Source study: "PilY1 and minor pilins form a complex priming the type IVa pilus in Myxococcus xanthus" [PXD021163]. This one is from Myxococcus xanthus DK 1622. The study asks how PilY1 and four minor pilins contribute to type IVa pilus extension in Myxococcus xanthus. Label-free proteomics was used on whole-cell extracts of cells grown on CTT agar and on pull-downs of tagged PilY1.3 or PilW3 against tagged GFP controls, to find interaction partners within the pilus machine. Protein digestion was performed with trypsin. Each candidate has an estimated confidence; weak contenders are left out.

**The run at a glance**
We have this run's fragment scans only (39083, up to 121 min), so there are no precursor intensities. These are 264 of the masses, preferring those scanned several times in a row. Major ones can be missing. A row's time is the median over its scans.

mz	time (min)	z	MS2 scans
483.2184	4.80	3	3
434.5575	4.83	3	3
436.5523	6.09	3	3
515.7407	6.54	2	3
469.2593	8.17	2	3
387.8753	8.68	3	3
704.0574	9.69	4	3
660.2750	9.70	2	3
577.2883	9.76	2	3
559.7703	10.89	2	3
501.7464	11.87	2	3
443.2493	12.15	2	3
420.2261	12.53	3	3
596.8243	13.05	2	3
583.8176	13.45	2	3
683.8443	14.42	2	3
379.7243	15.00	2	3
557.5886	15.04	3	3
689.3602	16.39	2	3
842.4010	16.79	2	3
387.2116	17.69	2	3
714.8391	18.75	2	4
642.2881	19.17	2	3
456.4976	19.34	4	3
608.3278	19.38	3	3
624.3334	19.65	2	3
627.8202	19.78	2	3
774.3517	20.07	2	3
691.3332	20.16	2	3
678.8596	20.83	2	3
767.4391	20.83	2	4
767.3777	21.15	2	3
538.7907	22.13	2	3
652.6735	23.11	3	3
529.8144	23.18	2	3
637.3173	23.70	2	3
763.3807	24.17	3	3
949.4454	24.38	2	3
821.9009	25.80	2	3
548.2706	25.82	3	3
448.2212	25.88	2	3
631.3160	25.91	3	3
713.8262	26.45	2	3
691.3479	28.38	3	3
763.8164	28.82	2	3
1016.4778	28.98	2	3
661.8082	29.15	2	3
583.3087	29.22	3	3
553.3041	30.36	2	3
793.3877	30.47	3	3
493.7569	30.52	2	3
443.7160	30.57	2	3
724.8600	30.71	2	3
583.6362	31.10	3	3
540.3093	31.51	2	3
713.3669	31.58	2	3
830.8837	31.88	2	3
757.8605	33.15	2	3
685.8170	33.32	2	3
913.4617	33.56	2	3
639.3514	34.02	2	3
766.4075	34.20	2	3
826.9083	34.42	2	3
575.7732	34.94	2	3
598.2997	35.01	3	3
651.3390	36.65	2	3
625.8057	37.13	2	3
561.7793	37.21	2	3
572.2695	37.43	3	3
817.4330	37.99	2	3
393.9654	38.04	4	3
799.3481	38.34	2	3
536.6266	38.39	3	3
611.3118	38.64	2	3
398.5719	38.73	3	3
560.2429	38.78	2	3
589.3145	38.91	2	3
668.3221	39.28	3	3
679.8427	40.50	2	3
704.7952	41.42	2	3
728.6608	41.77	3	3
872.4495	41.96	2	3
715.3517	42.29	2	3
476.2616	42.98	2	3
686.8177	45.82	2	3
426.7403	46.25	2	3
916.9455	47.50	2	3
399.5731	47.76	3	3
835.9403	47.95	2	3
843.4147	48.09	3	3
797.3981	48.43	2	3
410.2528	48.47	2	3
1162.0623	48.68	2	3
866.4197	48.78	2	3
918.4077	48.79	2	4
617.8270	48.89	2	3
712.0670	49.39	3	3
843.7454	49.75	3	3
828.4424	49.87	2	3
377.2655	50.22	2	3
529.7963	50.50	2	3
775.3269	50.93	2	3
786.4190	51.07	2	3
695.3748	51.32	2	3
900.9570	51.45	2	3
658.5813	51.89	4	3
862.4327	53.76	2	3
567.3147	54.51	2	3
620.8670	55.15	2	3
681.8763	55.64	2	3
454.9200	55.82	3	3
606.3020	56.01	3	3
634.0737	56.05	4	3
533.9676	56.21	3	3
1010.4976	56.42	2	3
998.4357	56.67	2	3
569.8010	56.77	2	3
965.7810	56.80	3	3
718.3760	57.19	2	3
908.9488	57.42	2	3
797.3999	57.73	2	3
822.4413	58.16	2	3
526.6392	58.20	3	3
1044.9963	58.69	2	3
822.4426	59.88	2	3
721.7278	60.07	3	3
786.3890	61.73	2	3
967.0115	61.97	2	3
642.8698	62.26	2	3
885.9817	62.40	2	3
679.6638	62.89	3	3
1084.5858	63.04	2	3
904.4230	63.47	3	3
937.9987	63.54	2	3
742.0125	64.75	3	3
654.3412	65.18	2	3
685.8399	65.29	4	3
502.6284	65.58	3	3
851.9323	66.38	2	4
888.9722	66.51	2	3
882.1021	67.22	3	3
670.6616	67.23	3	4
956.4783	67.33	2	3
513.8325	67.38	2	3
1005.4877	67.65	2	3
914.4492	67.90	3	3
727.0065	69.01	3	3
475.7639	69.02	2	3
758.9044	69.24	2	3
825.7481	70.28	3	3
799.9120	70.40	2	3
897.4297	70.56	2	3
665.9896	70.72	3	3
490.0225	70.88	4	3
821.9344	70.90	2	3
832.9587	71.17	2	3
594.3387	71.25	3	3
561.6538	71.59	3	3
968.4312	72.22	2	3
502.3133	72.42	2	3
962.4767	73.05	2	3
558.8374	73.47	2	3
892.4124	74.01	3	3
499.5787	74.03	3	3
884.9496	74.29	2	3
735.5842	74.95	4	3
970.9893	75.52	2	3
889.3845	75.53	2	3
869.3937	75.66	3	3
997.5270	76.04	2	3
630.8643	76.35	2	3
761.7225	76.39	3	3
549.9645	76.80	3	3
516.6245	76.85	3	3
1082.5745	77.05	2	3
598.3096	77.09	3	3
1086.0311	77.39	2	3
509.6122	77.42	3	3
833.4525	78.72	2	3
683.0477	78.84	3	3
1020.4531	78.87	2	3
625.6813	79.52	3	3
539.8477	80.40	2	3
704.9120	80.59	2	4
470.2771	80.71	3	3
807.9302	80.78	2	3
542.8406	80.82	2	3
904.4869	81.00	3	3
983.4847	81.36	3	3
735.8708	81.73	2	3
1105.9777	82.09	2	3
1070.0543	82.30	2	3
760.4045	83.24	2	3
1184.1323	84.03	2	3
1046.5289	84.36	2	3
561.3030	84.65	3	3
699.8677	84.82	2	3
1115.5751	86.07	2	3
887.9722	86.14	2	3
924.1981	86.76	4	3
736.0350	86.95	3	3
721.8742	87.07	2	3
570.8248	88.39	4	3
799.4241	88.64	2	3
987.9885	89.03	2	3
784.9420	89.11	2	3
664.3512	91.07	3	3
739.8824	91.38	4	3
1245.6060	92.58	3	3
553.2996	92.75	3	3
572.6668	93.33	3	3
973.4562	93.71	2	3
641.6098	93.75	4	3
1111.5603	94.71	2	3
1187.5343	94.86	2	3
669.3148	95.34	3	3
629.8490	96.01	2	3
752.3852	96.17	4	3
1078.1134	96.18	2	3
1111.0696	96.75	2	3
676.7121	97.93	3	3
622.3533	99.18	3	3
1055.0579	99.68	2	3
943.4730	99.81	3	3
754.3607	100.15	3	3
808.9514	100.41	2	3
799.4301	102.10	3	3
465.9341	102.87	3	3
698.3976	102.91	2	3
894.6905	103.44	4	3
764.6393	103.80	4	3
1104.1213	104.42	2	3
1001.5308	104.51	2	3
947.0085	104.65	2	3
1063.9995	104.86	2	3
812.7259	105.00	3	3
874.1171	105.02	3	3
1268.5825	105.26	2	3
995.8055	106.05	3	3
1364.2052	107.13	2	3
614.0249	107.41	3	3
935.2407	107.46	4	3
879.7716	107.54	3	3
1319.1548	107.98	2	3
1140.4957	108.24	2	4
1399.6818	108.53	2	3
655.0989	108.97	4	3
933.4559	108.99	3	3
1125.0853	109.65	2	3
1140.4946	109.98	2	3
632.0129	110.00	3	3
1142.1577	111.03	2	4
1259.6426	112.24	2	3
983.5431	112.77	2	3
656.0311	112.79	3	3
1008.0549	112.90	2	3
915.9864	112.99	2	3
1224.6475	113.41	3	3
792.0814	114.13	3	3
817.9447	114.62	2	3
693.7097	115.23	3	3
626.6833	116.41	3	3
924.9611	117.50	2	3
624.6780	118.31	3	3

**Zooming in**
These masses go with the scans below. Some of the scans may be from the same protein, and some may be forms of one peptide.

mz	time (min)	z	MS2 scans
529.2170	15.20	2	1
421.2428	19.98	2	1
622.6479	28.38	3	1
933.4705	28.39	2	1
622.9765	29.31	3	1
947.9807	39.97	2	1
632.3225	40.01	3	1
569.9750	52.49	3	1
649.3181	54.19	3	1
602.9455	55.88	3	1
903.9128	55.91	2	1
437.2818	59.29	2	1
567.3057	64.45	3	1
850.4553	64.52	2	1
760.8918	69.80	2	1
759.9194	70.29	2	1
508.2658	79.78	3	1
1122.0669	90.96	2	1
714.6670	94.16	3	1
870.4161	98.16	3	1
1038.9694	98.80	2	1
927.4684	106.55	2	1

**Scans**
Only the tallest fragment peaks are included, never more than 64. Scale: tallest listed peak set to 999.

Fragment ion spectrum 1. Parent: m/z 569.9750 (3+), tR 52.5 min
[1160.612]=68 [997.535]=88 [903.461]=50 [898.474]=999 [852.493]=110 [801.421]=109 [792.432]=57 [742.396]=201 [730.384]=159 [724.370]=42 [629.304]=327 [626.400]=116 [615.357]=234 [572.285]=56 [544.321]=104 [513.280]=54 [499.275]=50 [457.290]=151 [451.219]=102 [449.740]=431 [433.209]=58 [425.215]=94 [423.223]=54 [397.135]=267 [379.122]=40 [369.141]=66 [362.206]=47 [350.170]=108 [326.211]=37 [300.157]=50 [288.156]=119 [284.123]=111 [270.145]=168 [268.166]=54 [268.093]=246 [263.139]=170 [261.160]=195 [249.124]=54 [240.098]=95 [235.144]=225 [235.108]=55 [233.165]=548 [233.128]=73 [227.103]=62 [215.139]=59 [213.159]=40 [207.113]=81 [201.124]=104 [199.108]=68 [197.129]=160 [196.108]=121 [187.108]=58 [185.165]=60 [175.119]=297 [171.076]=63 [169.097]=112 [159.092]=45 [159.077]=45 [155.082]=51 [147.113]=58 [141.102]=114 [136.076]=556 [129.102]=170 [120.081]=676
Fragment ions: 175.119 = y1, 457.290 = y4, 544.321 = y5, 615.357 = y6, 730.384 = y7, 801.421 = y8, 898.474 = y9, 449.740 = y9^2+, 997.535 = y10, 499.275 = y10^2+, 1160.612 = y11, 261.160 = b2, 362.206 = b3, 792.432 = b7-H2O, 233.165 = a2, 141.102 = internal PA-CO, 155.082 = internal PG, 159.077 = internal AS, 169.097 = internal PA, 187.108 = internal SV, 197.129 = internal VP, 235.144 = internal VY-CO, 249.124 = internal FT, 263.139 = internal VY, 268.166 = internal VPA, 270.145 = internal TSV-H2O, 284.123 = internal PAD, 288.156 = internal TSV, 350.170 = internal SVY, 451.219 = internal TSVY, 120.081 = immonium F, 136.076 = immonium Y
Likeliest peptide: LFTSVYVPADASPGKR
Estimated confidence: firm
Protein: Hydrolase, CocE/NonD family (MXAN_3810, Q1D5T1)

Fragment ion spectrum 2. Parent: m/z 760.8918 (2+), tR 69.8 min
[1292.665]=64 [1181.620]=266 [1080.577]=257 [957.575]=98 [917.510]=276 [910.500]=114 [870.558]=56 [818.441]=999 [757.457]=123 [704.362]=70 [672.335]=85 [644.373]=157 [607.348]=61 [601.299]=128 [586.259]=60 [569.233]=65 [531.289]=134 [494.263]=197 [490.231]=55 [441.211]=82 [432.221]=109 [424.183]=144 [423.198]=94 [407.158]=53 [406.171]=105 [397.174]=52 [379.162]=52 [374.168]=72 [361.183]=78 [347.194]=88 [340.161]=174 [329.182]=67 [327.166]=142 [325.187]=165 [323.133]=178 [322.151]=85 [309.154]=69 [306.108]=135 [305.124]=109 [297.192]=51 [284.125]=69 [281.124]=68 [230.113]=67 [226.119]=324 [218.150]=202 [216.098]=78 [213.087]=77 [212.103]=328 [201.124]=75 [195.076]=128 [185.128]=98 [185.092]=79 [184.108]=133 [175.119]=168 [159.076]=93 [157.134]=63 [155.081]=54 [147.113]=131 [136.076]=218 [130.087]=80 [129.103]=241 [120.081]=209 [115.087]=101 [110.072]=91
Fragment ions: 147.113 = y1, 218.150 = y2, 347.194 = y3, 494.263 = y4, 607.348 = y5, 818.441 = y7, 917.510 = y8, 1080.577 = y9, 1181.620 = y10, 212.103 = b2, 340.161 = b3, 441.211 = b4, 129.103 = y1-H2O, 130.087 = y1-NH3, 201.124 = y2-NH3, 329.182 = y3-H2O, 704.362 = y6-NH3, 1292.665 = y11-NH3, 195.076 = b2-NH3, 322.151 = b3-H2O, 323.133 = b3-NH3, 423.198 = b4-H2O, 424.183 = b4-NH3, 586.259 = b5-H2O, 184.108 = a2, 226.119 = internal PQ, 230.113 = internal QT, 309.154 = internal PQT-H2O, 325.187 = internal PNI, 327.166 = internal PQT, 490.231 = internal PQTY, 601.299 = internal PNIFE, 672.335 = internal PNIFEA, 120.081 = immonium F, 136.076 = immonium Y
Likeliest peptide: NPQTYVPNIFEAK
Estimated confidence: firm
Protein: Hydrolase, CocE/NonD family (MXAN_3810, Q1D5T1)

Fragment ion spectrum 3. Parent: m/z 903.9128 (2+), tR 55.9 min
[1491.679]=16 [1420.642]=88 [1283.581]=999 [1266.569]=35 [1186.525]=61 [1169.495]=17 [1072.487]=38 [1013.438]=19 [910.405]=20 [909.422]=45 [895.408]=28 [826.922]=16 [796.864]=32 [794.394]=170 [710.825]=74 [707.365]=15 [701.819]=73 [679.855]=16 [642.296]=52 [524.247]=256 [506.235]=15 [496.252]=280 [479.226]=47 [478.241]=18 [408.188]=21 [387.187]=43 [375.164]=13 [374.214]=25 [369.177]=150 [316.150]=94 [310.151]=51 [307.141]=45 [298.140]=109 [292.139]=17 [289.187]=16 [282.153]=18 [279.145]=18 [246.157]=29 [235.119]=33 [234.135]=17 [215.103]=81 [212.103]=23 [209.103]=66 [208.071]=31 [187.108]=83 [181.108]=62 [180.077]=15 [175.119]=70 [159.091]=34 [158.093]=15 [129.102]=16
Fragment ions: 175.119 = y1, 246.157 = y2, 374.214 = y3, 707.365 = y5, 794.394 = y6, 909.422 = y7, 1072.487 = y8, 1186.525 = y9, 1283.581 = y10, 642.296 = y10^2+, 1420.642 = y11, 710.825 = y11^2+, 1491.679 = y12, 796.864 = y13^2+, 215.103 = b2, 316.150 = b3, 387.187 = b4, 524.247 = b5, 1013.438 = b9, 158.093 = y1-NH3, 1169.495 = y9-NH3, 701.819 = y11-H2O^2+, 298.140 = b3-H2O, 369.177 = b4-H2O, 506.235 = b5-H2O, 187.108 = a2, 496.252 = a5, 895.408 = prec-NH3^2+, 181.108 = internal AH-CO, 209.103 = internal AH, 212.103 = internal PN, 235.119 = internal HP, 292.139 = internal TAH-H2O, 310.151 = internal TAH, 159.091 = immonium W
Likeliest peptide: DVTAHPNYDSFWQAR
Estimated confidence: firm
Protein: Hydrolase, CocE/NonD family (MXAN_3810, Q1D5T1)

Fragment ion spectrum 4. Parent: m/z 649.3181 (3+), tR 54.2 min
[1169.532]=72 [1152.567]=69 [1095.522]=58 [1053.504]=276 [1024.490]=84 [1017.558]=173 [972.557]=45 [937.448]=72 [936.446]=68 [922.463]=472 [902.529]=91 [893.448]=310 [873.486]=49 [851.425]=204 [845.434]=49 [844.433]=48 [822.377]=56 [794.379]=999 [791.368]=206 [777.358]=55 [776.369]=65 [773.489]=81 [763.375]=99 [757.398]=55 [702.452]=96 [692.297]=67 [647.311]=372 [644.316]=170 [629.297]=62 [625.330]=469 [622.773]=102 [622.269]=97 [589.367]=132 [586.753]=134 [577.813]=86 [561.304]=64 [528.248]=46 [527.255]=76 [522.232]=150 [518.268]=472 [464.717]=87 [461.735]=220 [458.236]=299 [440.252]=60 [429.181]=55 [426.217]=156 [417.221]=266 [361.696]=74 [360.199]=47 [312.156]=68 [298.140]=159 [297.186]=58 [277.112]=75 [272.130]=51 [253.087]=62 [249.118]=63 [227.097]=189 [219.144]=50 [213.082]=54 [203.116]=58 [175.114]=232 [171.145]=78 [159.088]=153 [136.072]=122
Fragment ions: 360.199 = y3, 417.221 = y4, 518.268 = y5, 647.311 = y6, 794.379 = y7, 893.448 = y8, 1024.490 = y9, 1095.522 = y10, 625.330 = b7, 361.696 = b8^2+, 851.425 = b9, 426.217 = b9^2+, 922.463 = b10, 461.735 = b10^2+, 1053.504 = b11, 527.255 = b11^2+, 1152.567 = b12, 629.297 = y6-H2O, 776.369 = y7-H2O, 777.358 = y7-NH3, 936.446 = y18-NH3^2+, 298.140 = internal PEA, 312.156 = internal PDV, 429.181 = internal PEAM, 440.252 = internal KPDV, 528.248 = internal PEAMV
Likeliest peptide: GGAKPDVPEAMVFETGANR
Estimated confidence: firm
Protein: Hydrolase, CocE/NonD family (MXAN_3810, Q1D5T1)
Probably co-isolated: GREYEGVHDEAISLLTR (3+, m/z 649.00): 589.367 = y5, 692.297 = b6, 702.452 = y6, 773.489 = y7, 791.368 = b7, 902.529 = y8, 1017.558 = y9

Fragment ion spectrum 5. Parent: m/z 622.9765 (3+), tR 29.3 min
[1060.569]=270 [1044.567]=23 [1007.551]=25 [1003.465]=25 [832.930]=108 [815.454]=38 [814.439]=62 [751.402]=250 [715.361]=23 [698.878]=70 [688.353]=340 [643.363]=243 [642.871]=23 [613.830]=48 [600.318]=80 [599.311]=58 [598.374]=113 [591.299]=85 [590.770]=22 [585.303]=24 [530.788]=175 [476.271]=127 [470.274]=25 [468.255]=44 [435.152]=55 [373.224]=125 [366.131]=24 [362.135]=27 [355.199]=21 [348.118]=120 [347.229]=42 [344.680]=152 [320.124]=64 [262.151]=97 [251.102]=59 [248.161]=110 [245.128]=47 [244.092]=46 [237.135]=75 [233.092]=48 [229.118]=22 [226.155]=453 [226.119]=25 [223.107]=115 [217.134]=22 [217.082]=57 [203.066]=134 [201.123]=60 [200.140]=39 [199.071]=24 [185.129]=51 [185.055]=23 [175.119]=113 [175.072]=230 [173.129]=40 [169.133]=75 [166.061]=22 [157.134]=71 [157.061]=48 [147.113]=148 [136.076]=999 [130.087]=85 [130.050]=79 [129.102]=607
Fragment ions: 147.113 = y1, 248.161 = y2, 347.229 = y3, 476.271 = y4, 591.299 = y5, 688.353 = y6, 344.680 = y6^2+, 1060.569 = y9, 530.788 = y9^2+, 643.363 = y11^2+, 751.402 = y13^2+, 832.930 = y14^2+, 203.066 = b2, 366.131 = b3, 129.102 = y1-H2O, 130.087 = y1-NH3, 698.878 = y12-H2O^2+, 185.055 = b2-H2O, 348.118 = b3-H2O, 435.152 = b4-H2O, 175.072 = a2, 173.129 = internal VT-CO, 199.071 = internal SE-H2O, 201.123 = internal VT, 217.082 = internal SE, 217.134 = internal PF-CO, 223.107 = internal SY-CO, 226.155 = internal PK, 229.118 = internal EV, 233.092 = internal SY-H2O, 245.128 = internal PF, 251.102 = internal SY, 355.199 = internal EPK, 373.224 = internal KPF, 470.274 = internal PKPF, 585.303 = internal PFKPN[Deamidated], 598.374 = internal PKPFK, 136.076 = immonium Y
Likeliest peptide: DSYSEPKPFKPN[Deamidated]EVTK
Estimated confidence: firm
Protein: Hydrolase, CocE/NonD family (MXAN_3810, Q1D5T1)

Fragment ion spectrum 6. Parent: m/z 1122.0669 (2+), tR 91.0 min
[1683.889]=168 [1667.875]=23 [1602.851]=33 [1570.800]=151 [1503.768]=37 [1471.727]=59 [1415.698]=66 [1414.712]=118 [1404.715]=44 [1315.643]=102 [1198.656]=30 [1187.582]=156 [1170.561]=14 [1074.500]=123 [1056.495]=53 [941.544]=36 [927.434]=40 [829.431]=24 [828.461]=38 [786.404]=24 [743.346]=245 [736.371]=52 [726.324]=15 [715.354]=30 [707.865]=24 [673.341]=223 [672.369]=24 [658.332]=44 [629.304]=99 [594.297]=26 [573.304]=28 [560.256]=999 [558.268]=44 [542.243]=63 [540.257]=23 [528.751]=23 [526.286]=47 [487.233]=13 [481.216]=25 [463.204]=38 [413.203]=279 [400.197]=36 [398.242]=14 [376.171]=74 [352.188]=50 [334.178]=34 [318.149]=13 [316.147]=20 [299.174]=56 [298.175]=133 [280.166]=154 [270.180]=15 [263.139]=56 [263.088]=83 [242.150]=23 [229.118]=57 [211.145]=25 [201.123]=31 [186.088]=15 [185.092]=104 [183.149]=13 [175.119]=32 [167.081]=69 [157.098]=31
Fragment ions: 263.088 = y2, 376.171 = y3, 463.204 = y4, 560.256 = y5, 673.341 = y6, 829.431 = y8, 263.139 = b2, 400.197 = b3, 487.233 = b4, 558.268 = b5, 629.304 = b6, 743.346 = b7, 927.434 = b9, 1074.500 = b10, 1187.582 = b11, 594.297 = b11^2+, 1315.643 = b12, 658.332 = b12^2+, 1414.712 = b13, 707.865 = b13^2+, 1471.727 = b14, 736.371 = b14^2+, 1570.800 = b15, 1683.889 = b16, 542.243 = y5-H2O, 1667.875 = y16-H2O, 540.257 = b5-H2O, 726.324 = b7-NH3, 1056.495 = b10-H2O, 528.751 = b10-H2O^2+, 1170.561 = b11-NH3, 715.354 = a7, 157.098 = internal VG, 167.081 = internal PS-H2O, 183.149 = internal LP-CO, 185.092 = internal PS, 186.088 = internal AN, 201.123 = internal SL, 211.145 = internal LP, 229.118 = internal LD, 242.150 = internal IQ, 270.180 = internal GVL, 280.166 = internal LPS-H2O, 298.175 = internal LPS, 398.242 = internal IQVG, 413.203 = internal PSLD, 573.304 = internal PSFIQ, 672.369 = internal PSFIQV
Likeliest peptide: VYHSAANPSFIQVGVLPSLDE
Estimated confidence: firm
Protein: Hydrolase, CocE/NonD family (MXAN_3810, Q1D5T1)

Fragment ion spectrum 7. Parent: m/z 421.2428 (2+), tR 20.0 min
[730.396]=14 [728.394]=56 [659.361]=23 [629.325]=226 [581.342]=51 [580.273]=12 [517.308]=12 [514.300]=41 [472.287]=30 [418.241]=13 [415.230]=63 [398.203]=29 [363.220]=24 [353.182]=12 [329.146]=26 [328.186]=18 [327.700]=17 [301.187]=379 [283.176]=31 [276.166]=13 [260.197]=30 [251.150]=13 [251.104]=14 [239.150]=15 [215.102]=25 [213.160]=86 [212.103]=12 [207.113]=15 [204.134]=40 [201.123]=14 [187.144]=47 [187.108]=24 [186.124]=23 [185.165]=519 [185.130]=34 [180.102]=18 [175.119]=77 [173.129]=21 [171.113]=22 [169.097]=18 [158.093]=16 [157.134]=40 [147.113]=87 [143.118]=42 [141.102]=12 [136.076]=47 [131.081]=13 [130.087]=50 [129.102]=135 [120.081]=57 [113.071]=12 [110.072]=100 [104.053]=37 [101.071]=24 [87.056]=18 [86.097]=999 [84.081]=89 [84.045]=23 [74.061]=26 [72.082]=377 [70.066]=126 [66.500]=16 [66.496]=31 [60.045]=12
Fragment ions: 147.113 = y1, 204.134 = y2, 301.187 = y3, 415.230 = y4, 514.300 = y5, 629.325 = y6, 728.394 = y7, 213.160 = b2, 328.186 = b3, 129.102 = y1-H2O, 130.087 = y1-NH3, 186.124 = y2-H2O, 187.108 = y2-NH3, 283.176 = y3-H2O, 398.203 = y4-NH3, 185.165 = a2, 212.103 = internal NP, 215.102 = internal VD, 329.146 = internal DVN, 70.066 = immonium P, 72.082 = immonium V, 84.081 = immonium K-NH3, 86.097 = immonium L/I, 87.056 = immonium N
Likeliest peptide: LVDVNPGK
Estimated confidence: firm
Protein: Hydrolase, CocE/NonD family (MXAN_3810, Q1D5T1)

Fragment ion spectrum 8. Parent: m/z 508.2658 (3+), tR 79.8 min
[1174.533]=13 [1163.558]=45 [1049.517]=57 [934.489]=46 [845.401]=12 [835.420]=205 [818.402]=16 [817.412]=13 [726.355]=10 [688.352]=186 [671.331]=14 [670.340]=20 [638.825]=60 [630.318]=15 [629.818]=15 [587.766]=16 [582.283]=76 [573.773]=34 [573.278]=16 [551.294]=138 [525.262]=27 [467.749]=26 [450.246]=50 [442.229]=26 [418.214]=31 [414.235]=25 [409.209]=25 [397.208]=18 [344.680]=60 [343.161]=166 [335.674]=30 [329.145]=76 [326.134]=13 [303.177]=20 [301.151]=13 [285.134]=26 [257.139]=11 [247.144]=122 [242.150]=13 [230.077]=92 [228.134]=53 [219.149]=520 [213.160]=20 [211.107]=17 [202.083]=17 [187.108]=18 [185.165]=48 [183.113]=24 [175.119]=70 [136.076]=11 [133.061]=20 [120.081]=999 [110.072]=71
Fragment ions: 175.119 = y1, 303.177 = y2, 450.246 = y3, 551.294 = y4, 688.352 = y5, 344.680 = y5^2+, 418.214 = y6^2+, 934.489 = y7, 467.749 = y7^2+, 1049.517 = y8, 525.262 = y8^2+, 1163.558 = y9, 582.283 = y9^2+, 638.825 = y10^2+, 247.144 = b2, 670.340 = y5-H2O, 335.674 = y5-H2O^2+, 409.209 = y6-H2O^2+, 573.278 = y9-H2O^2+, 573.773 = y9-NH3^2+, 629.818 = y10-H2O^2+, 630.318 = y10-NH3^2+, 818.402 = b7-NH3, 219.149 = a2, 185.165 = internal VI-CO, 202.083 = internal ND-CO, 213.160 = internal VI, 228.134 = internal IN, 230.077 = internal ND, 257.139 = internal FH-CO, 285.134 = internal FH, 329.145 = internal NDV, 343.161 = internal IND, 442.229 = internal VIND, 110.072 = immonium H, 120.081 = immonium F
Likeliest peptide: FVINDVFHTFQR
Estimated confidence: firm
Protein: Hydrolase, CocE/NonD family (MXAN_3810, Q1D5T1)

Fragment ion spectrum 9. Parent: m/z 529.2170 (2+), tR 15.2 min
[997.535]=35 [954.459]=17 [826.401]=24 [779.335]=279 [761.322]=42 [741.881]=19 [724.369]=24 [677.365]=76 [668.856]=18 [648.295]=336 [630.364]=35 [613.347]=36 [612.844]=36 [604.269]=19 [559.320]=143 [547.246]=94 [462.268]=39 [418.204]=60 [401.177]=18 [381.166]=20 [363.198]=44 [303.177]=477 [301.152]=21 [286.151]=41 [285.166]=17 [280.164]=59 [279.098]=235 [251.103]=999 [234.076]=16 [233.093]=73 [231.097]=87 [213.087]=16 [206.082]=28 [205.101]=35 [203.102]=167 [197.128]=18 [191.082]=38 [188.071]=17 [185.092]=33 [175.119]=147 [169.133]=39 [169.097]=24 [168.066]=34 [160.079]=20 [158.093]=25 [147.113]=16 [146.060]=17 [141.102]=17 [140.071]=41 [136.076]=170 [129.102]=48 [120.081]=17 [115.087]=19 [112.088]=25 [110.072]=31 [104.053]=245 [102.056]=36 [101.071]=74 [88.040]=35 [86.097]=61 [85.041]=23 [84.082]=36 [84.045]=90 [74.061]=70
Fragment ions: 175.119 = y1, 303.177 = y2, 418.204 = y3, 547.246 = y4, 648.295 = y5, 779.335 = y6, 279.098 = b2, 158.093 = y1-NH3, 285.166 = y2-H2O, 286.151 = y2-NH3, 401.177 = y3-NH3, 761.322 = y6-H2O, 381.166 = y6-H2O^2+, 88.040 = a1, 251.103 = a2, 203.102 = internal TE-CO, 205.101 = internal MT-CO, 213.087 = internal TE-H2O, 231.097 = internal TE, 233.093 = internal MT, 74.061 = immonium T, 84.045 = immonium E-H2O, 101.071 = immonium Q, 102.056 = immonium E, 104.053 = immonium M, 112.088 = immonium R-NH3, 136.076 = immonium Y
Likeliest peptide: DYMTEDQR
Estimated confidence: firm
Protein: Hydrolase, CocE/NonD family (MXAN_3810, Q1D5T1)

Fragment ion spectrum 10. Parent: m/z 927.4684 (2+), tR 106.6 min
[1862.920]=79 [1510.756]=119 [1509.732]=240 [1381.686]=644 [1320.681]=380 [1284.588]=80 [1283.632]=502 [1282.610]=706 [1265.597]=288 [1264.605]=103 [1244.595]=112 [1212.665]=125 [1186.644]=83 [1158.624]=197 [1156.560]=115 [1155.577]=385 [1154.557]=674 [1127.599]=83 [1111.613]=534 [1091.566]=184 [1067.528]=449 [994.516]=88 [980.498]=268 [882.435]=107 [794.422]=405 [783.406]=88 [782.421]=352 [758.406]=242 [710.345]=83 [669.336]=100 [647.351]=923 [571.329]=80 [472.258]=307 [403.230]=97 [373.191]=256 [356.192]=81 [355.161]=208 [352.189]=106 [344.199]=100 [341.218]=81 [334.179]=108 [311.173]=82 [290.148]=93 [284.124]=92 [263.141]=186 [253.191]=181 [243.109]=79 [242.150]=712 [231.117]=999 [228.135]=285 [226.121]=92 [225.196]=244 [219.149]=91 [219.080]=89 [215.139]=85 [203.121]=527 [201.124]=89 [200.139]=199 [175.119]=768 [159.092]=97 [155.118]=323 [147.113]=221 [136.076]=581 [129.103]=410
Fragment ions: 175.119 = y1, 290.148 = y2, 403.230 = y3, 647.351 = y5, 794.422 = y6, 980.498 = y7, 1067.528 = y8, 1154.557 = y9, 1282.610 = y10, 1381.686 = y11, 1509.732 = y12, 231.117 = b2, 344.199 = b3, 472.258 = b4, 571.329 = b5, 1264.605 = y10-H2O, 1265.597 = y10-NH3, 203.121 = a2, 200.139 = internal QV-CO, 228.135 = internal QV, 242.150 = internal IQ, 341.218 = internal IQV, 356.192 = internal QVQ, 373.191 = internal MIQ, 159.092 = immonium W
Likeliest peptide: VMIQVQSSWFPFIDR isolated at M+1
Estimated confidence: good
Protein: Hydrolase, CocE/NonD family (MXAN_3810, Q1D5T1)

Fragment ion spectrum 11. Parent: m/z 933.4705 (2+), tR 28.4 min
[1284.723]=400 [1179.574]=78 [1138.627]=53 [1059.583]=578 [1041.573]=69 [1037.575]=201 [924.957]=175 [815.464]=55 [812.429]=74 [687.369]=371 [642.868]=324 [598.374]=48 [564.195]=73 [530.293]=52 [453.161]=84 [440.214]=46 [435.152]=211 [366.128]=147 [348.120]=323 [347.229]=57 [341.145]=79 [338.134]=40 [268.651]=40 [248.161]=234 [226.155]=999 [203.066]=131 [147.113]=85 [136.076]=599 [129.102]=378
Compared with scan 5, the neutral mass is about 0.98 Da lighter. Shared peaks include that scan's b2, b3, y1, y2 and y3. Shifted by that mass, divided by the ion's charge: that scan's y6 to 687.369, y9 to 1059.583, y9^2+ to 530.293, y11^2+ to 642.868.
Fragment ions: 147.113 = y1, 248.161 = y2, 347.229 = y3, 687.369 = y6, 815.464 = y7, 1059.583 = y9, 530.293 = y9^2+, 1284.723 = y11, 642.868 = y11^2+, 203.066 = b2, 366.128 = b3, 453.161 = b4, 1179.574 = b10, 129.102 = y1-H2O, 1041.573 = y9-H2O, 348.120 = b3-H2O, 435.152 = b4-H2O, 564.195 = b5-H2O, 338.134 = a3, 924.957 = prec-NH3^2+, 226.155 = internal PK, 341.145 = internal PNE, 440.214 = internal PNEV, 598.374 = internal PKPFK, 136.076 = immonium Y
Likeliest peptide: DSYSEPKPFKPNEVTK
Estimated confidence: firm
Protein: Hydrolase, CocE/NonD family (MXAN_3810, Q1D5T1)

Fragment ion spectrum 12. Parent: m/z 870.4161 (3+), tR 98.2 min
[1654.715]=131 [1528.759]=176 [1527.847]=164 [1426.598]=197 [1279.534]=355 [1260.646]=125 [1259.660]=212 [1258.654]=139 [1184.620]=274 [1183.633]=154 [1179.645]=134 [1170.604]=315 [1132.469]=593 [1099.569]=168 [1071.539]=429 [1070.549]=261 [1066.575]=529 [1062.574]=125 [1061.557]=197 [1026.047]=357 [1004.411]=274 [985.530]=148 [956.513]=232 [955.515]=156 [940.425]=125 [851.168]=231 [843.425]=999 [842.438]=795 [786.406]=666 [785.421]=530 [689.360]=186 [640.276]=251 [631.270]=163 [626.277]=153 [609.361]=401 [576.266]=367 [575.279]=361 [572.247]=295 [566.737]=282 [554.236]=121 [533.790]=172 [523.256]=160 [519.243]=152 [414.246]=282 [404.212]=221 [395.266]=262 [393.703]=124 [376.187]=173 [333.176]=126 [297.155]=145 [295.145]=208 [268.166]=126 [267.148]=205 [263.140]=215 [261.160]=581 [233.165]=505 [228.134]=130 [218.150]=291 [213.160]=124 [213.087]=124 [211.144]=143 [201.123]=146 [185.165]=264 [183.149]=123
Fragment ions: 218.150 = y2, 333.176 = y3, 404.212 = y4, 575.279 = y6, 785.421 = y8, 842.438 = y9, 955.515 = y10, 1070.549 = y11, 1183.633 = y12, 572.247 = b5, 1004.411 = b9, 1132.469 = b10, 566.737 = b10^2+, 1279.534 = b11, 640.276 = b11^2+, 1426.598 = b12, 1654.715 = b14, 201.123 = y2-NH3, 554.236 = b5-H2O, 631.270 = b11-H2O^2+, 268.166 = internal LGP, 376.187 = internal FLD, 523.256 = internal FFLD
Likeliest peptide: FEHGTPDGYQFFLDLGPLGNADAK
Estimated confidence: firm
Protein: Hydrolase, CocE/NonD family (MXAN_3810, Q1D5T1)

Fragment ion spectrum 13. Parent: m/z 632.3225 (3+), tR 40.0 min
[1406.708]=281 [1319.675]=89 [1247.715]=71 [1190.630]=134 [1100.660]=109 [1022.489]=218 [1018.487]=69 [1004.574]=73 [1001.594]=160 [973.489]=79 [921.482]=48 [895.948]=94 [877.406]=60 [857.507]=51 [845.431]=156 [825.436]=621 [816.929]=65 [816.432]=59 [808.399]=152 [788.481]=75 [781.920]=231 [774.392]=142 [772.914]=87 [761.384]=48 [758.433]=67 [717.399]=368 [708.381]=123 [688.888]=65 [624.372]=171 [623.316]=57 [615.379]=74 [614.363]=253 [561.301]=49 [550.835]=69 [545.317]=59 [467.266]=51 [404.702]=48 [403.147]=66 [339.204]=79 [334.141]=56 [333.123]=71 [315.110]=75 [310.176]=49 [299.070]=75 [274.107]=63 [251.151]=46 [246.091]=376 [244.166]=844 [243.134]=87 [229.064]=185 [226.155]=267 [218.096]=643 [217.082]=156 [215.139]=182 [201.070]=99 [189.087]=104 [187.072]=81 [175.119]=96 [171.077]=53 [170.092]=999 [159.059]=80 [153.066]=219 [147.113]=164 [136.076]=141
Fragment ions: 147.113 = y1, 244.166 = y2, 788.481 = y6, 1001.594 = y8, 1100.660 = y9, 550.835 = y9^2+, 1247.715 = y10, 624.372 = y10^2+, 688.888 = y11^2+, 717.399 = y12^2+, 781.920 = y13^2+, 825.436 = y14^2+, 246.091 = b2, 333.123 = b3, 226.155 = y2-H2O, 772.914 = y13-H2O^2+, 816.432 = y14-H2O^2+, 816.929 = y14-NH3^2+, 229.064 = b2-NH3, 315.110 = b3-H2O, 218.096 = a2, 187.072 = internal EG, 189.087 = internal SE-CO, 217.082 = internal SE, 334.141 = internal GEF, 403.147 = internal SEGE, 545.317 = internal RPYK, 136.076 = immonium Y
Likeliest peptide: NMSEGEFVNVRPYKPK
Estimated confidence: firm
Protein: Hydrolase, CocE/NonD family (MXAN_3810, Q1D5T1)

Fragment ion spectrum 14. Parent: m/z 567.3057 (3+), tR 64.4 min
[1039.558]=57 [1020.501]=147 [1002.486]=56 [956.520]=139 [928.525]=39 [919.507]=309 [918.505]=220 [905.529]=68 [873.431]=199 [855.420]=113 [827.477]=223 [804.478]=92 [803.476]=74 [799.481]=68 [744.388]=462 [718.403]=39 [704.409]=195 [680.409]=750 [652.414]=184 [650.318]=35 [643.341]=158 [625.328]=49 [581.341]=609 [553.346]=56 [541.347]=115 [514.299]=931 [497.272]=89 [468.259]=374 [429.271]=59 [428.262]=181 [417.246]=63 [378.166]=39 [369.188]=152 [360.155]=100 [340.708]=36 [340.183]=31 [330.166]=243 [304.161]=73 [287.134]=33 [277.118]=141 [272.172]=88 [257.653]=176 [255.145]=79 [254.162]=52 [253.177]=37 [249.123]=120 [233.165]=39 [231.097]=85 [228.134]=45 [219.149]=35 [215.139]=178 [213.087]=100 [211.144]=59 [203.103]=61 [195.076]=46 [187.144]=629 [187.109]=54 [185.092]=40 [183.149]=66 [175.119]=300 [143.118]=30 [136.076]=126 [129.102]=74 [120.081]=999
Fragment ions: 175.119 = y1, 304.161 = y2, 417.246 = y3, 514.299 = y4, 257.653 = y4^2+, 643.341 = y5, 744.388 = y6, 873.431 = y7, 1020.501 = y8, 254.162 = b2, 369.188 = b3, 468.259 = b4, 581.341 = b5, 680.409 = b6, 340.708 = b6^2+, 827.477 = b7, 956.520 = b8, 287.134 = y2-NH3, 497.272 = y4-NH3, 625.328 = y5-H2O, 855.420 = y7-H2O, 1002.486 = y8-H2O, 1039.558 = b9-H2O, 553.346 = a5, 652.414 = a6, 799.481 = a7, 928.525 = a8, 183.149 = internal PL-CO, 185.092 = internal PD-CO, 203.103 = internal ET-CO, 211.144 = internal PL, 213.087 = internal PD, 231.097 = internal ET, 249.123 = internal FE-CO, 277.118 = internal FE, 360.155 = internal FET-H2O, 378.166 = internal FET, 120.081 = immonium F
Likeliest peptide: RPDVLVFETEPLER
Estimated confidence: firm
Protein: Hydrolase, CocE/NonD family (MXAN_3810, Q1D5T1)

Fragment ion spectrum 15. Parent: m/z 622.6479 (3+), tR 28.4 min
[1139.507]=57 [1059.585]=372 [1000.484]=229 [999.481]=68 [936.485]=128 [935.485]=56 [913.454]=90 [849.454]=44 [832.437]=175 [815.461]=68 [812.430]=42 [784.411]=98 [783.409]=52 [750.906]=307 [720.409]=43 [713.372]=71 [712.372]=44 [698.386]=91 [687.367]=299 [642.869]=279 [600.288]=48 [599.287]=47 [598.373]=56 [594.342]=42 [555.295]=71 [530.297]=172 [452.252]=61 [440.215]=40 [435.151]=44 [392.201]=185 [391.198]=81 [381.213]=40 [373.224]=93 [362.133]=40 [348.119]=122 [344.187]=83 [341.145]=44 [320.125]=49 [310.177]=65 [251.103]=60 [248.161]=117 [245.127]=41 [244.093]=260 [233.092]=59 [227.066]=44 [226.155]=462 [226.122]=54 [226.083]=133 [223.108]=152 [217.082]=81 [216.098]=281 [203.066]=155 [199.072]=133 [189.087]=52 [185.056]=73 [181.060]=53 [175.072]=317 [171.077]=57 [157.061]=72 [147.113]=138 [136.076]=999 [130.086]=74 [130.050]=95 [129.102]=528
The same neutral mass as scan 11, in a different charge state and at about the same time. Shared peaks include scan 11's b2, y1, y2, y6, y7, y9, y9^2+ and y11^2+.
Fragment ions: 147.113 = y1, 248.161 = y2, 687.367 = y6, 344.187 = y6^2+, 815.461 = y7, 1059.585 = y9, 530.297 = y9^2+, 594.342 = y10^2+, 642.869 = y11^2+, 750.906 = y13^2+, 832.437 = y14^2+, 555.295 = y14^3+, 203.066 = b2, 129.102 = y1-H2O, 130.086 = y1-NH3, 698.386 = y12-H2O^2+, 185.056 = b2-H2O, 348.119 = b3-H2O, 435.151 = b4-H2O, 175.072 = a2, 189.087 = internal SE-CO, 199.072 = internal SE-H2O, 217.082 = internal SE, 223.108 = internal SY-CO, 226.155 = internal PK, 233.092 = internal SY-H2O, 245.127 = internal PF, 251.103 = internal SY, 341.145 = internal PNE, 373.224 = internal KPF, 440.215 = internal PNEV, 598.373 = internal PKPFK, 136.076 = immonium Y
Likeliest peptide: DSYSEPKPFKPNEVTK
Estimated confidence: firm
Protein: Hydrolase, CocE/NonD family (MXAN_3810, Q1D5T1)
Probably co-isolated: NESEALM[Oxidation]AAYK (2+, m/z 621.79): 244.093 = b2, 310.177 = y2, 381.213 = y3, 452.252 = y4, 599.287 = y5, 712.372 = y6, 783.409 = y7, 999.481 = y9

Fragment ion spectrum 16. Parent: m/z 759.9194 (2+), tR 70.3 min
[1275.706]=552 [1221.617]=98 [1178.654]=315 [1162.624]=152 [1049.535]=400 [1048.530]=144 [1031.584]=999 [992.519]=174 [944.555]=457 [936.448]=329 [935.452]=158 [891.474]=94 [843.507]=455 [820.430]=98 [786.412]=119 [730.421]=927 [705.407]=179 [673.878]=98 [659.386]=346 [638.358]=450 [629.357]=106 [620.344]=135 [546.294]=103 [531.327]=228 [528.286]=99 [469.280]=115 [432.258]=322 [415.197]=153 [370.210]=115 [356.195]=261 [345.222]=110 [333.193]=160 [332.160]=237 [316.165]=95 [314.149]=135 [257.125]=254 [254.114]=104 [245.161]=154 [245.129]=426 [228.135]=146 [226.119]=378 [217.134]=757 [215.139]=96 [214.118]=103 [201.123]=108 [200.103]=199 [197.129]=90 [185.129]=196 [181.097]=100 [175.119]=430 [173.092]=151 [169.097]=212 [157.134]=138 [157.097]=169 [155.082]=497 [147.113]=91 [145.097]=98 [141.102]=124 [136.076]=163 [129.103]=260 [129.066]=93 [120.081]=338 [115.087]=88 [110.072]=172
Fragment ions: 175.119 = y1, 345.222 = y3, 432.258 = y4, 531.327 = y5, 659.386 = y6, 730.421 = y7, 843.507 = y8, 944.555 = y9, 1031.584 = y10, 1178.654 = y11, 1275.706 = y12, 638.358 = y12^2+, 673.878 = y13^2+, 173.092 = b2, 629.357 = y12-H2O^2+, 155.082 = b2-H2O, 226.119 = b3-H2O, 145.097 = a2, 141.102 = internal AP-CO, 157.134 = internal LA-CO, 169.097 = internal AP, 185.129 = internal LA, 197.129 = internal TL-H2O, 200.103 = internal AQ, 215.139 = internal TL, 217.134 = internal PF-CO, 245.129 = internal PF, 314.149 = internal PFS-H2O, 316.165 = internal APF, 332.160 = internal PFS, 546.294 = internal PFSTL, 120.081 = immonium F
Likeliest peptide: ATAPFSTLAQVSAVR
Estimated confidence: firm
Protein: Uncharacterized protein (MXAN_1651, Q1DBS0)
Probably co-isolated: VGAQIISTADEVWK (2+, m/z 758.90): 147.113 = y1, 157.097 = b2, 228.135 = b3, 333.193 = y2, 356.195 = b4, 469.280 = b5, 935.452 = y8, 1048.530 = y9

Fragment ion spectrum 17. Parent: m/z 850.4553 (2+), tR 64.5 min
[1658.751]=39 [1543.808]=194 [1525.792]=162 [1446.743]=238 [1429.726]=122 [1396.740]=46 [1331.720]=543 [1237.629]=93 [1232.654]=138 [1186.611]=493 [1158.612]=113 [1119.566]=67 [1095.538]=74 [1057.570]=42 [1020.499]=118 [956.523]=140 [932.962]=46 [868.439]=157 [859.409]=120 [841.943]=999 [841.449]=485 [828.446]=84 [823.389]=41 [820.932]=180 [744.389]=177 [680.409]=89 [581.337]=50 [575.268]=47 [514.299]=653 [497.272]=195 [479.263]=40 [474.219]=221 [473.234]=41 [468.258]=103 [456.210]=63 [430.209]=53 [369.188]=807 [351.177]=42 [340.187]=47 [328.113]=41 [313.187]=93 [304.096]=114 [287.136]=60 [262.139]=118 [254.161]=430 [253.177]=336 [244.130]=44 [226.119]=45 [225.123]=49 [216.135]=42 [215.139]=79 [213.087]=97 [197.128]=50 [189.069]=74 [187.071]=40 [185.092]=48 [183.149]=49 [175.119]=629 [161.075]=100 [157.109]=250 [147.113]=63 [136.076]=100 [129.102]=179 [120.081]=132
Same neutral mass as scan 14, in a different charge state and at about the same time. The peaks in common include scan 14's b4, b5, b6, b8, y1, y4, y6 and y8.
Fragment ions: 175.119 = y1, 514.299 = y4, 744.389 = y6, 1020.499 = y8, 1119.566 = y9, 1232.654 = y10, 1331.720 = y11, 1446.743 = y12, 1543.808 = y13, 254.161 = b2, 369.188 = b3, 468.258 = b4, 581.337 = b5, 680.409 = b6, 956.523 = b8, 1057.570 = b9, 1186.611 = b10, 1396.740 = b12, 1525.792 = b13, 157.109 = y1-H2O, 287.136 = y2-NH3, 497.272 = y4-NH3, 1429.726 = y12-NH3, 351.177 = b3-H2O, 1158.612 = a10, 841.449 = prec-H2O^2+, 841.943 = prec-NH3^2+, 185.092 = internal PD-CO, 213.087 = internal PD, 340.187 = internal EPL, 120.081 = immonium F
Likeliest peptide: RPDVLVFETEPLER
Estimated confidence: firm
Protein: Hydrolase, CocE/NonD family (MXAN_3810, Q1D5T1)

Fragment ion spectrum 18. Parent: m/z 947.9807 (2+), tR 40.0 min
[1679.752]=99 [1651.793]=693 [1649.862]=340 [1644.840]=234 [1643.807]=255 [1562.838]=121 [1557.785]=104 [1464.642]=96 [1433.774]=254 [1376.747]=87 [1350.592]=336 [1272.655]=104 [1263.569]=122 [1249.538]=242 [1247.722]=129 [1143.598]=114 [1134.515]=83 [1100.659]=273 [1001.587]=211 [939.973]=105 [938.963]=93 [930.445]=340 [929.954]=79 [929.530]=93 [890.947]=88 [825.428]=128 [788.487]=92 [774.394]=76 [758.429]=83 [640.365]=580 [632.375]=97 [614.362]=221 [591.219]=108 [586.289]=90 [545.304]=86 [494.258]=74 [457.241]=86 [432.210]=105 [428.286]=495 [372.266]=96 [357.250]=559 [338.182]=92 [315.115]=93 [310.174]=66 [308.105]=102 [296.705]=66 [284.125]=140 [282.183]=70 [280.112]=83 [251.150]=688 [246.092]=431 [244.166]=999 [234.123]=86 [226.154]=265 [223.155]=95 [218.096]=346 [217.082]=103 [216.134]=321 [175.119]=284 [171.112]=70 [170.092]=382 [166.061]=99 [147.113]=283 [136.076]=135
Same neutral mass as scan 13, in a different charge state and at about the same time. Shared peaks include that scan's b2, y1, y2, y6, y8, y9, y10 and y14^2+.
Fragment ions: 147.113 = y1, 244.166 = y2, 372.266 = y3, 632.375 = y5, 788.487 = y6, 1001.587 = y8, 1100.659 = y9, 1247.722 = y10, 1376.747 = y11, 1433.774 = y12, 1562.838 = y13, 1649.862 = y14, 825.428 = y14^2+, 890.947 = y15^2+, 246.092 = b2, 1263.569 = b11, 1651.793 = b14, 226.154 = y2-H2O, 315.115 = b3-H2O, 218.096 = a2, 938.963 = prec-H2O^2+, 136.076 = immonium Y
Likeliest peptide: NMSEGEFVNVRPYKPK
Estimated confidence: firm
Protein: Hydrolase, CocE/NonD family (MXAN_3810, Q1D5T1)

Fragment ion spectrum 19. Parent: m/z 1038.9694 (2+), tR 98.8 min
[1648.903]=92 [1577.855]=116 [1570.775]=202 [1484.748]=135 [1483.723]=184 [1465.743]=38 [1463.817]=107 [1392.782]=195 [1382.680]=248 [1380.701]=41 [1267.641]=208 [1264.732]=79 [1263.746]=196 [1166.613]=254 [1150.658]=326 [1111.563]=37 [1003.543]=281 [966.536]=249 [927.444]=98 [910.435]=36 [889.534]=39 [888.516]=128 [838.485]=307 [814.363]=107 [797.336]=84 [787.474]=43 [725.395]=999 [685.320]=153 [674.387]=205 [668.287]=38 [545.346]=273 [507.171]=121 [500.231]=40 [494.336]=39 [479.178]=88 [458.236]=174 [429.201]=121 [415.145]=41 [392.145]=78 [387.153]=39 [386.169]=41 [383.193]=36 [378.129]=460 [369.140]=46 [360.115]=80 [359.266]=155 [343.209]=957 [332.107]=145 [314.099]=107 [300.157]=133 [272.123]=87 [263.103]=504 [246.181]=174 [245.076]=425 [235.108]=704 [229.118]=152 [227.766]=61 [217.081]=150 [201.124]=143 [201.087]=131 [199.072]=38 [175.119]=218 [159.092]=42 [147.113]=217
Fragment ions: 147.113 = y1, 246.181 = y2, 359.266 = y3, 545.346 = y4, 674.387 = y5, 787.474 = y6, 888.516 = y7, 1003.543 = y8, 1166.613 = y9, 1267.641 = y10, 1382.680 = y11, 1483.723 = y12, 1570.775 = y13, 263.103 = b2, 378.129 = b3, 507.171 = b4, 360.115 = b3-H2O, 235.108 = a2, 479.178 = a4, 314.099 = internal DES-H2O, 332.107 = internal DES, 392.145 = internal FDE, 159.092 = immonium W
Likeliest peptide: DFDESTDTYDTIEWLVK
Estimated confidence: firm
Protein: Hydrolase, CocE/NonD family (MXAN_3810, Q1D5T1)
Probably co-isolated: DIAEANAELLAQLPGIDPAR (2+, m/z 1039.05): 175.119 = y1, 229.118 = b2, 300.157 = b3, 343.209 = y3, 429.201 = b4, 458.236 = y4, 500.231 = b5, 725.395 = y7, 927.444 = b9, 966.536 = y9, 1111.563 = b11, 1150.658 = y11, 1263.746 = y12, 1392.782 = y13, 1463.817 = y14, 1577.855 = y15, 1648.903 = y16

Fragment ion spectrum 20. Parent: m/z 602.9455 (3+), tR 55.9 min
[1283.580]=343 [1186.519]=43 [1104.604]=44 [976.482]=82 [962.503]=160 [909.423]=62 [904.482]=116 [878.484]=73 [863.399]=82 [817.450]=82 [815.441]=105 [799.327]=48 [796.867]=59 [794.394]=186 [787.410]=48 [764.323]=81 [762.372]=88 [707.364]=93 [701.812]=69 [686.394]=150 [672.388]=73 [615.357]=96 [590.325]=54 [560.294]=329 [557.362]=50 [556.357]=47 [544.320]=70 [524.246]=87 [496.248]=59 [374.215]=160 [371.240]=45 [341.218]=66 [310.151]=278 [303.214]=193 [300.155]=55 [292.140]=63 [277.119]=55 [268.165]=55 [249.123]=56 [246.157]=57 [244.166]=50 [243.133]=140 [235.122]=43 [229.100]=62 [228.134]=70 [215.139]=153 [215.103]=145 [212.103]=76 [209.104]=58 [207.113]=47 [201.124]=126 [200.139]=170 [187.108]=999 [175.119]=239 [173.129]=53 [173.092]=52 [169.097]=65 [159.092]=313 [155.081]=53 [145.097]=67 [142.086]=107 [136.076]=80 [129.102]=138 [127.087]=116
The same neutral mass as scan 3, at another charge and at about the same time. The peaks in common include scan 3's y2, y3, y5, y6, y7, y9, y10 and y13^2+.
Fragment ions: 175.119 = y1, 246.157 = y2, 374.215 = y3, 560.294 = y4, 707.364 = y5, 794.394 = y6, 909.423 = y7, 1186.519 = y9, 1283.580 = y10, 796.867 = y13^2+, 215.103 = b2, 524.246 = b5, 701.812 = y11-H2O^2+, 187.108 = a2, 496.248 = a5, 145.097 = internal TA-CO, 155.081 = internal TA-H2O, 173.092 = internal TA, 173.129 = internal VT-CO, 201.124 = internal VT, 209.104 = internal AH, 212.103 = internal PN, 292.140 = internal TAH-H2O, 310.151 = internal TAH, 136.076 = immonium Y, 159.092 = immonium W
Likeliest peptide: DVTAHPNYDSFWQAR
Estimated confidence: firm
Protein: Hydrolase, CocE/NonD family (MXAN_3810, Q1D5T1)

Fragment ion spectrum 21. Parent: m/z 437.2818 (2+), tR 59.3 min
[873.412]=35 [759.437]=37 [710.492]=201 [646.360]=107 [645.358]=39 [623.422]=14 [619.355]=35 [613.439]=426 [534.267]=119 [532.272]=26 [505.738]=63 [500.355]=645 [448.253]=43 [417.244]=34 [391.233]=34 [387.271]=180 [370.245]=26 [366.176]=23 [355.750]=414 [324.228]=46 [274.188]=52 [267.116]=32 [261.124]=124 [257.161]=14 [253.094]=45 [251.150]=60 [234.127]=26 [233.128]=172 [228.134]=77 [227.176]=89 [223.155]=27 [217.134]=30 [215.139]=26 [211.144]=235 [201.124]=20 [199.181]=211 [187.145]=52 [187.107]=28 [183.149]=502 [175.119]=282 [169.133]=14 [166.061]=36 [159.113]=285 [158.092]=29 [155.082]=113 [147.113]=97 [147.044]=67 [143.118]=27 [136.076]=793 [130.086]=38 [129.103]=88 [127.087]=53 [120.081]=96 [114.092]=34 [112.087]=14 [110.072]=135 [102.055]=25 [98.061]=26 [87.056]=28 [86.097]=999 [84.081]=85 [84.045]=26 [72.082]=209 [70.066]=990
Fragment ions: 175.119 = y1, 274.188 = y2, 387.271 = y3, 500.355 = y4, 613.439 = y5, 710.492 = y6, 355.750 = y6^2+, 261.124 = b2, 158.092 = y1-NH3, 257.161 = y2-NH3, 370.245 = y3-NH3, 233.128 = a2, 183.149 = internal PI-CO, 199.181 = internal II-CO, 211.144 = internal PI, 227.176 = internal II, 324.228 = internal PII, 70.066 = immonium P, 72.082 = immonium V, 86.097 = immonium L/I, 112.087 = immonium R-NH3, 136.076 = immonium Y
Likeliest peptide: YPIILVR
Estimated confidence: firm
Protein: Hydrolase, CocE/NonD family (MXAN_3810, Q1D5T1)

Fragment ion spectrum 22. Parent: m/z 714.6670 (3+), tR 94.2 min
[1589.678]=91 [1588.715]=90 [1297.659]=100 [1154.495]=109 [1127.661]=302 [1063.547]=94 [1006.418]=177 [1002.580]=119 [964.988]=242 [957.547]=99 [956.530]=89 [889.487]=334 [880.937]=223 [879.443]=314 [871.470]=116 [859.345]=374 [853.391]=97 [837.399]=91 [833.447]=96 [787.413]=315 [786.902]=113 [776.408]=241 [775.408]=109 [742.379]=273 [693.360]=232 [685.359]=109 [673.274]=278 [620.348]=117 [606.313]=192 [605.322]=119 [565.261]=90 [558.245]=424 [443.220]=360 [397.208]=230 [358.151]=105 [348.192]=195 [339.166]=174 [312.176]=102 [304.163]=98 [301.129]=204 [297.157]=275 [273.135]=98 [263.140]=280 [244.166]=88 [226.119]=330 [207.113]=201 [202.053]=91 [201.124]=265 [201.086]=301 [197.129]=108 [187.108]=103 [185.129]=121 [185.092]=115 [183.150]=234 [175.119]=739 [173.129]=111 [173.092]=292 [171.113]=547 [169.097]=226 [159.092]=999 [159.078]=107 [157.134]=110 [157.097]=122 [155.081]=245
Fragment ions: 175.119 = y1, 312.176 = y2, 443.220 = y3, 558.245 = y4, 673.274 = y5, 859.345 = y6, 1006.418 = y7, 1588.715 = y12, 171.113 = b2, 297.157 = internal PQA, 397.208 = internal PIAD, 159.092 = immonium W
Likeliest peptide: AVSPQAPIADWFWDDMHR
Estimated confidence: firm
Protein: Hydrolase, CocE/NonD family (MXAN_3810, Q1D5T1)

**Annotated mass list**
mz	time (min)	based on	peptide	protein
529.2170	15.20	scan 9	DYMTEDQR	Hydrolase, CocE/NonD family (Q1D5T1)
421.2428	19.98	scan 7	LVDVNPGK	Hydrolase, CocE/NonD family (Q1D5T1)
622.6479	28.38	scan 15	DSYSEPKPFKPNEVTK	Hydrolase, CocE/NonD family (Q1D5T1)
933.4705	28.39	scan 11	DSYSEPKPFKPNEVTK	Hydrolase, CocE/NonD family (Q1D5T1)
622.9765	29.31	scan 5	DSYSEPKPFKPN[Deamidated]EVTK	Hydrolase, CocE/NonD family (Q1D5T1)
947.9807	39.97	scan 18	NMSEGEFVNVRPYKPK	Hydrolase, CocE/NonD family (Q1D5T1)
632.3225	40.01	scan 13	NMSEGEFVNVRPYKPK	Hydrolase, CocE/NonD family (Q1D5T1)
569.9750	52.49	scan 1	LFTSVYVPADASPGKR	Hydrolase, CocE/NonD family (Q1D5T1)
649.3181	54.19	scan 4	GGAKPDVPEAMVFETGANR	Hydrolase, CocE/NonD family (Q1D5T1)
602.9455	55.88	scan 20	DVTAHPNYDSFWQAR	Hydrolase, CocE/NonD family (Q1D5T1)
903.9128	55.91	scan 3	DVTAHPNYDSFWQAR	Hydrolase, CocE/NonD family (Q1D5T1)
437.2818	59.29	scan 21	YPIILVR	Hydrolase, CocE/NonD family (Q1D5T1)
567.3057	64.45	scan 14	RPDVLVFETEPLER	Hydrolase, CocE/NonD family (Q1D5T1)
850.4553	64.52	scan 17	RPDVLVFETEPLER	Hydrolase, CocE/NonD family (Q1D5T1)
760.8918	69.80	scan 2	NPQTYVPNIFEAK	Hydrolase, CocE/NonD family (Q1D5T1)
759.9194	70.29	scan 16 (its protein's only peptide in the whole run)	ATAPFSTLAQVSAVR	Uncharacterized protein (Q1DBS0) (rests on one peptide)
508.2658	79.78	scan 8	FVINDVFHTFQR	Hydrolase, CocE/NonD family (Q1D5T1)
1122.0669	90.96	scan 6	VYHSAANPSFIQVGVLPSLDE	Hydrolase, CocE/NonD family (Q1D5T1)
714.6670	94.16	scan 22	AVSPQAPIADWFWDDMHR	Hydrolase, CocE/NonD family (Q1D5T1)
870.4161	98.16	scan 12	FEHGTPDGYQFFLDLGPLGNADAK	Hydrolase, CocE/NonD family (Q1D5T1)
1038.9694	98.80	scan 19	DFDESTDTYDTIEWLVK	Hydrolase, CocE/NonD family (Q1D5T1)
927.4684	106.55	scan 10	VMIQVQSSWFPFIDR isolated at M+1	Hydrolase, CocE/NonD family (Q1D5T1)

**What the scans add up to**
- Scans 1, 2, 3, 4, 5, 6, 7, 8, 9, 10, 11, 12, 13, 14, 15, 17, 18, 19, 20, 21 and 22: 16 peptides of Hydrolase, CocE/NonD family (MXAN_3810, Q1D5T1). These scans cover residues 62-84, 123-138, 144-160, 194-211, 243-266, 277-291, 382-400, 461-468, 473-486, 513-520, 554-569, 572-583, 587-614 and 625-645 of its 645 residues.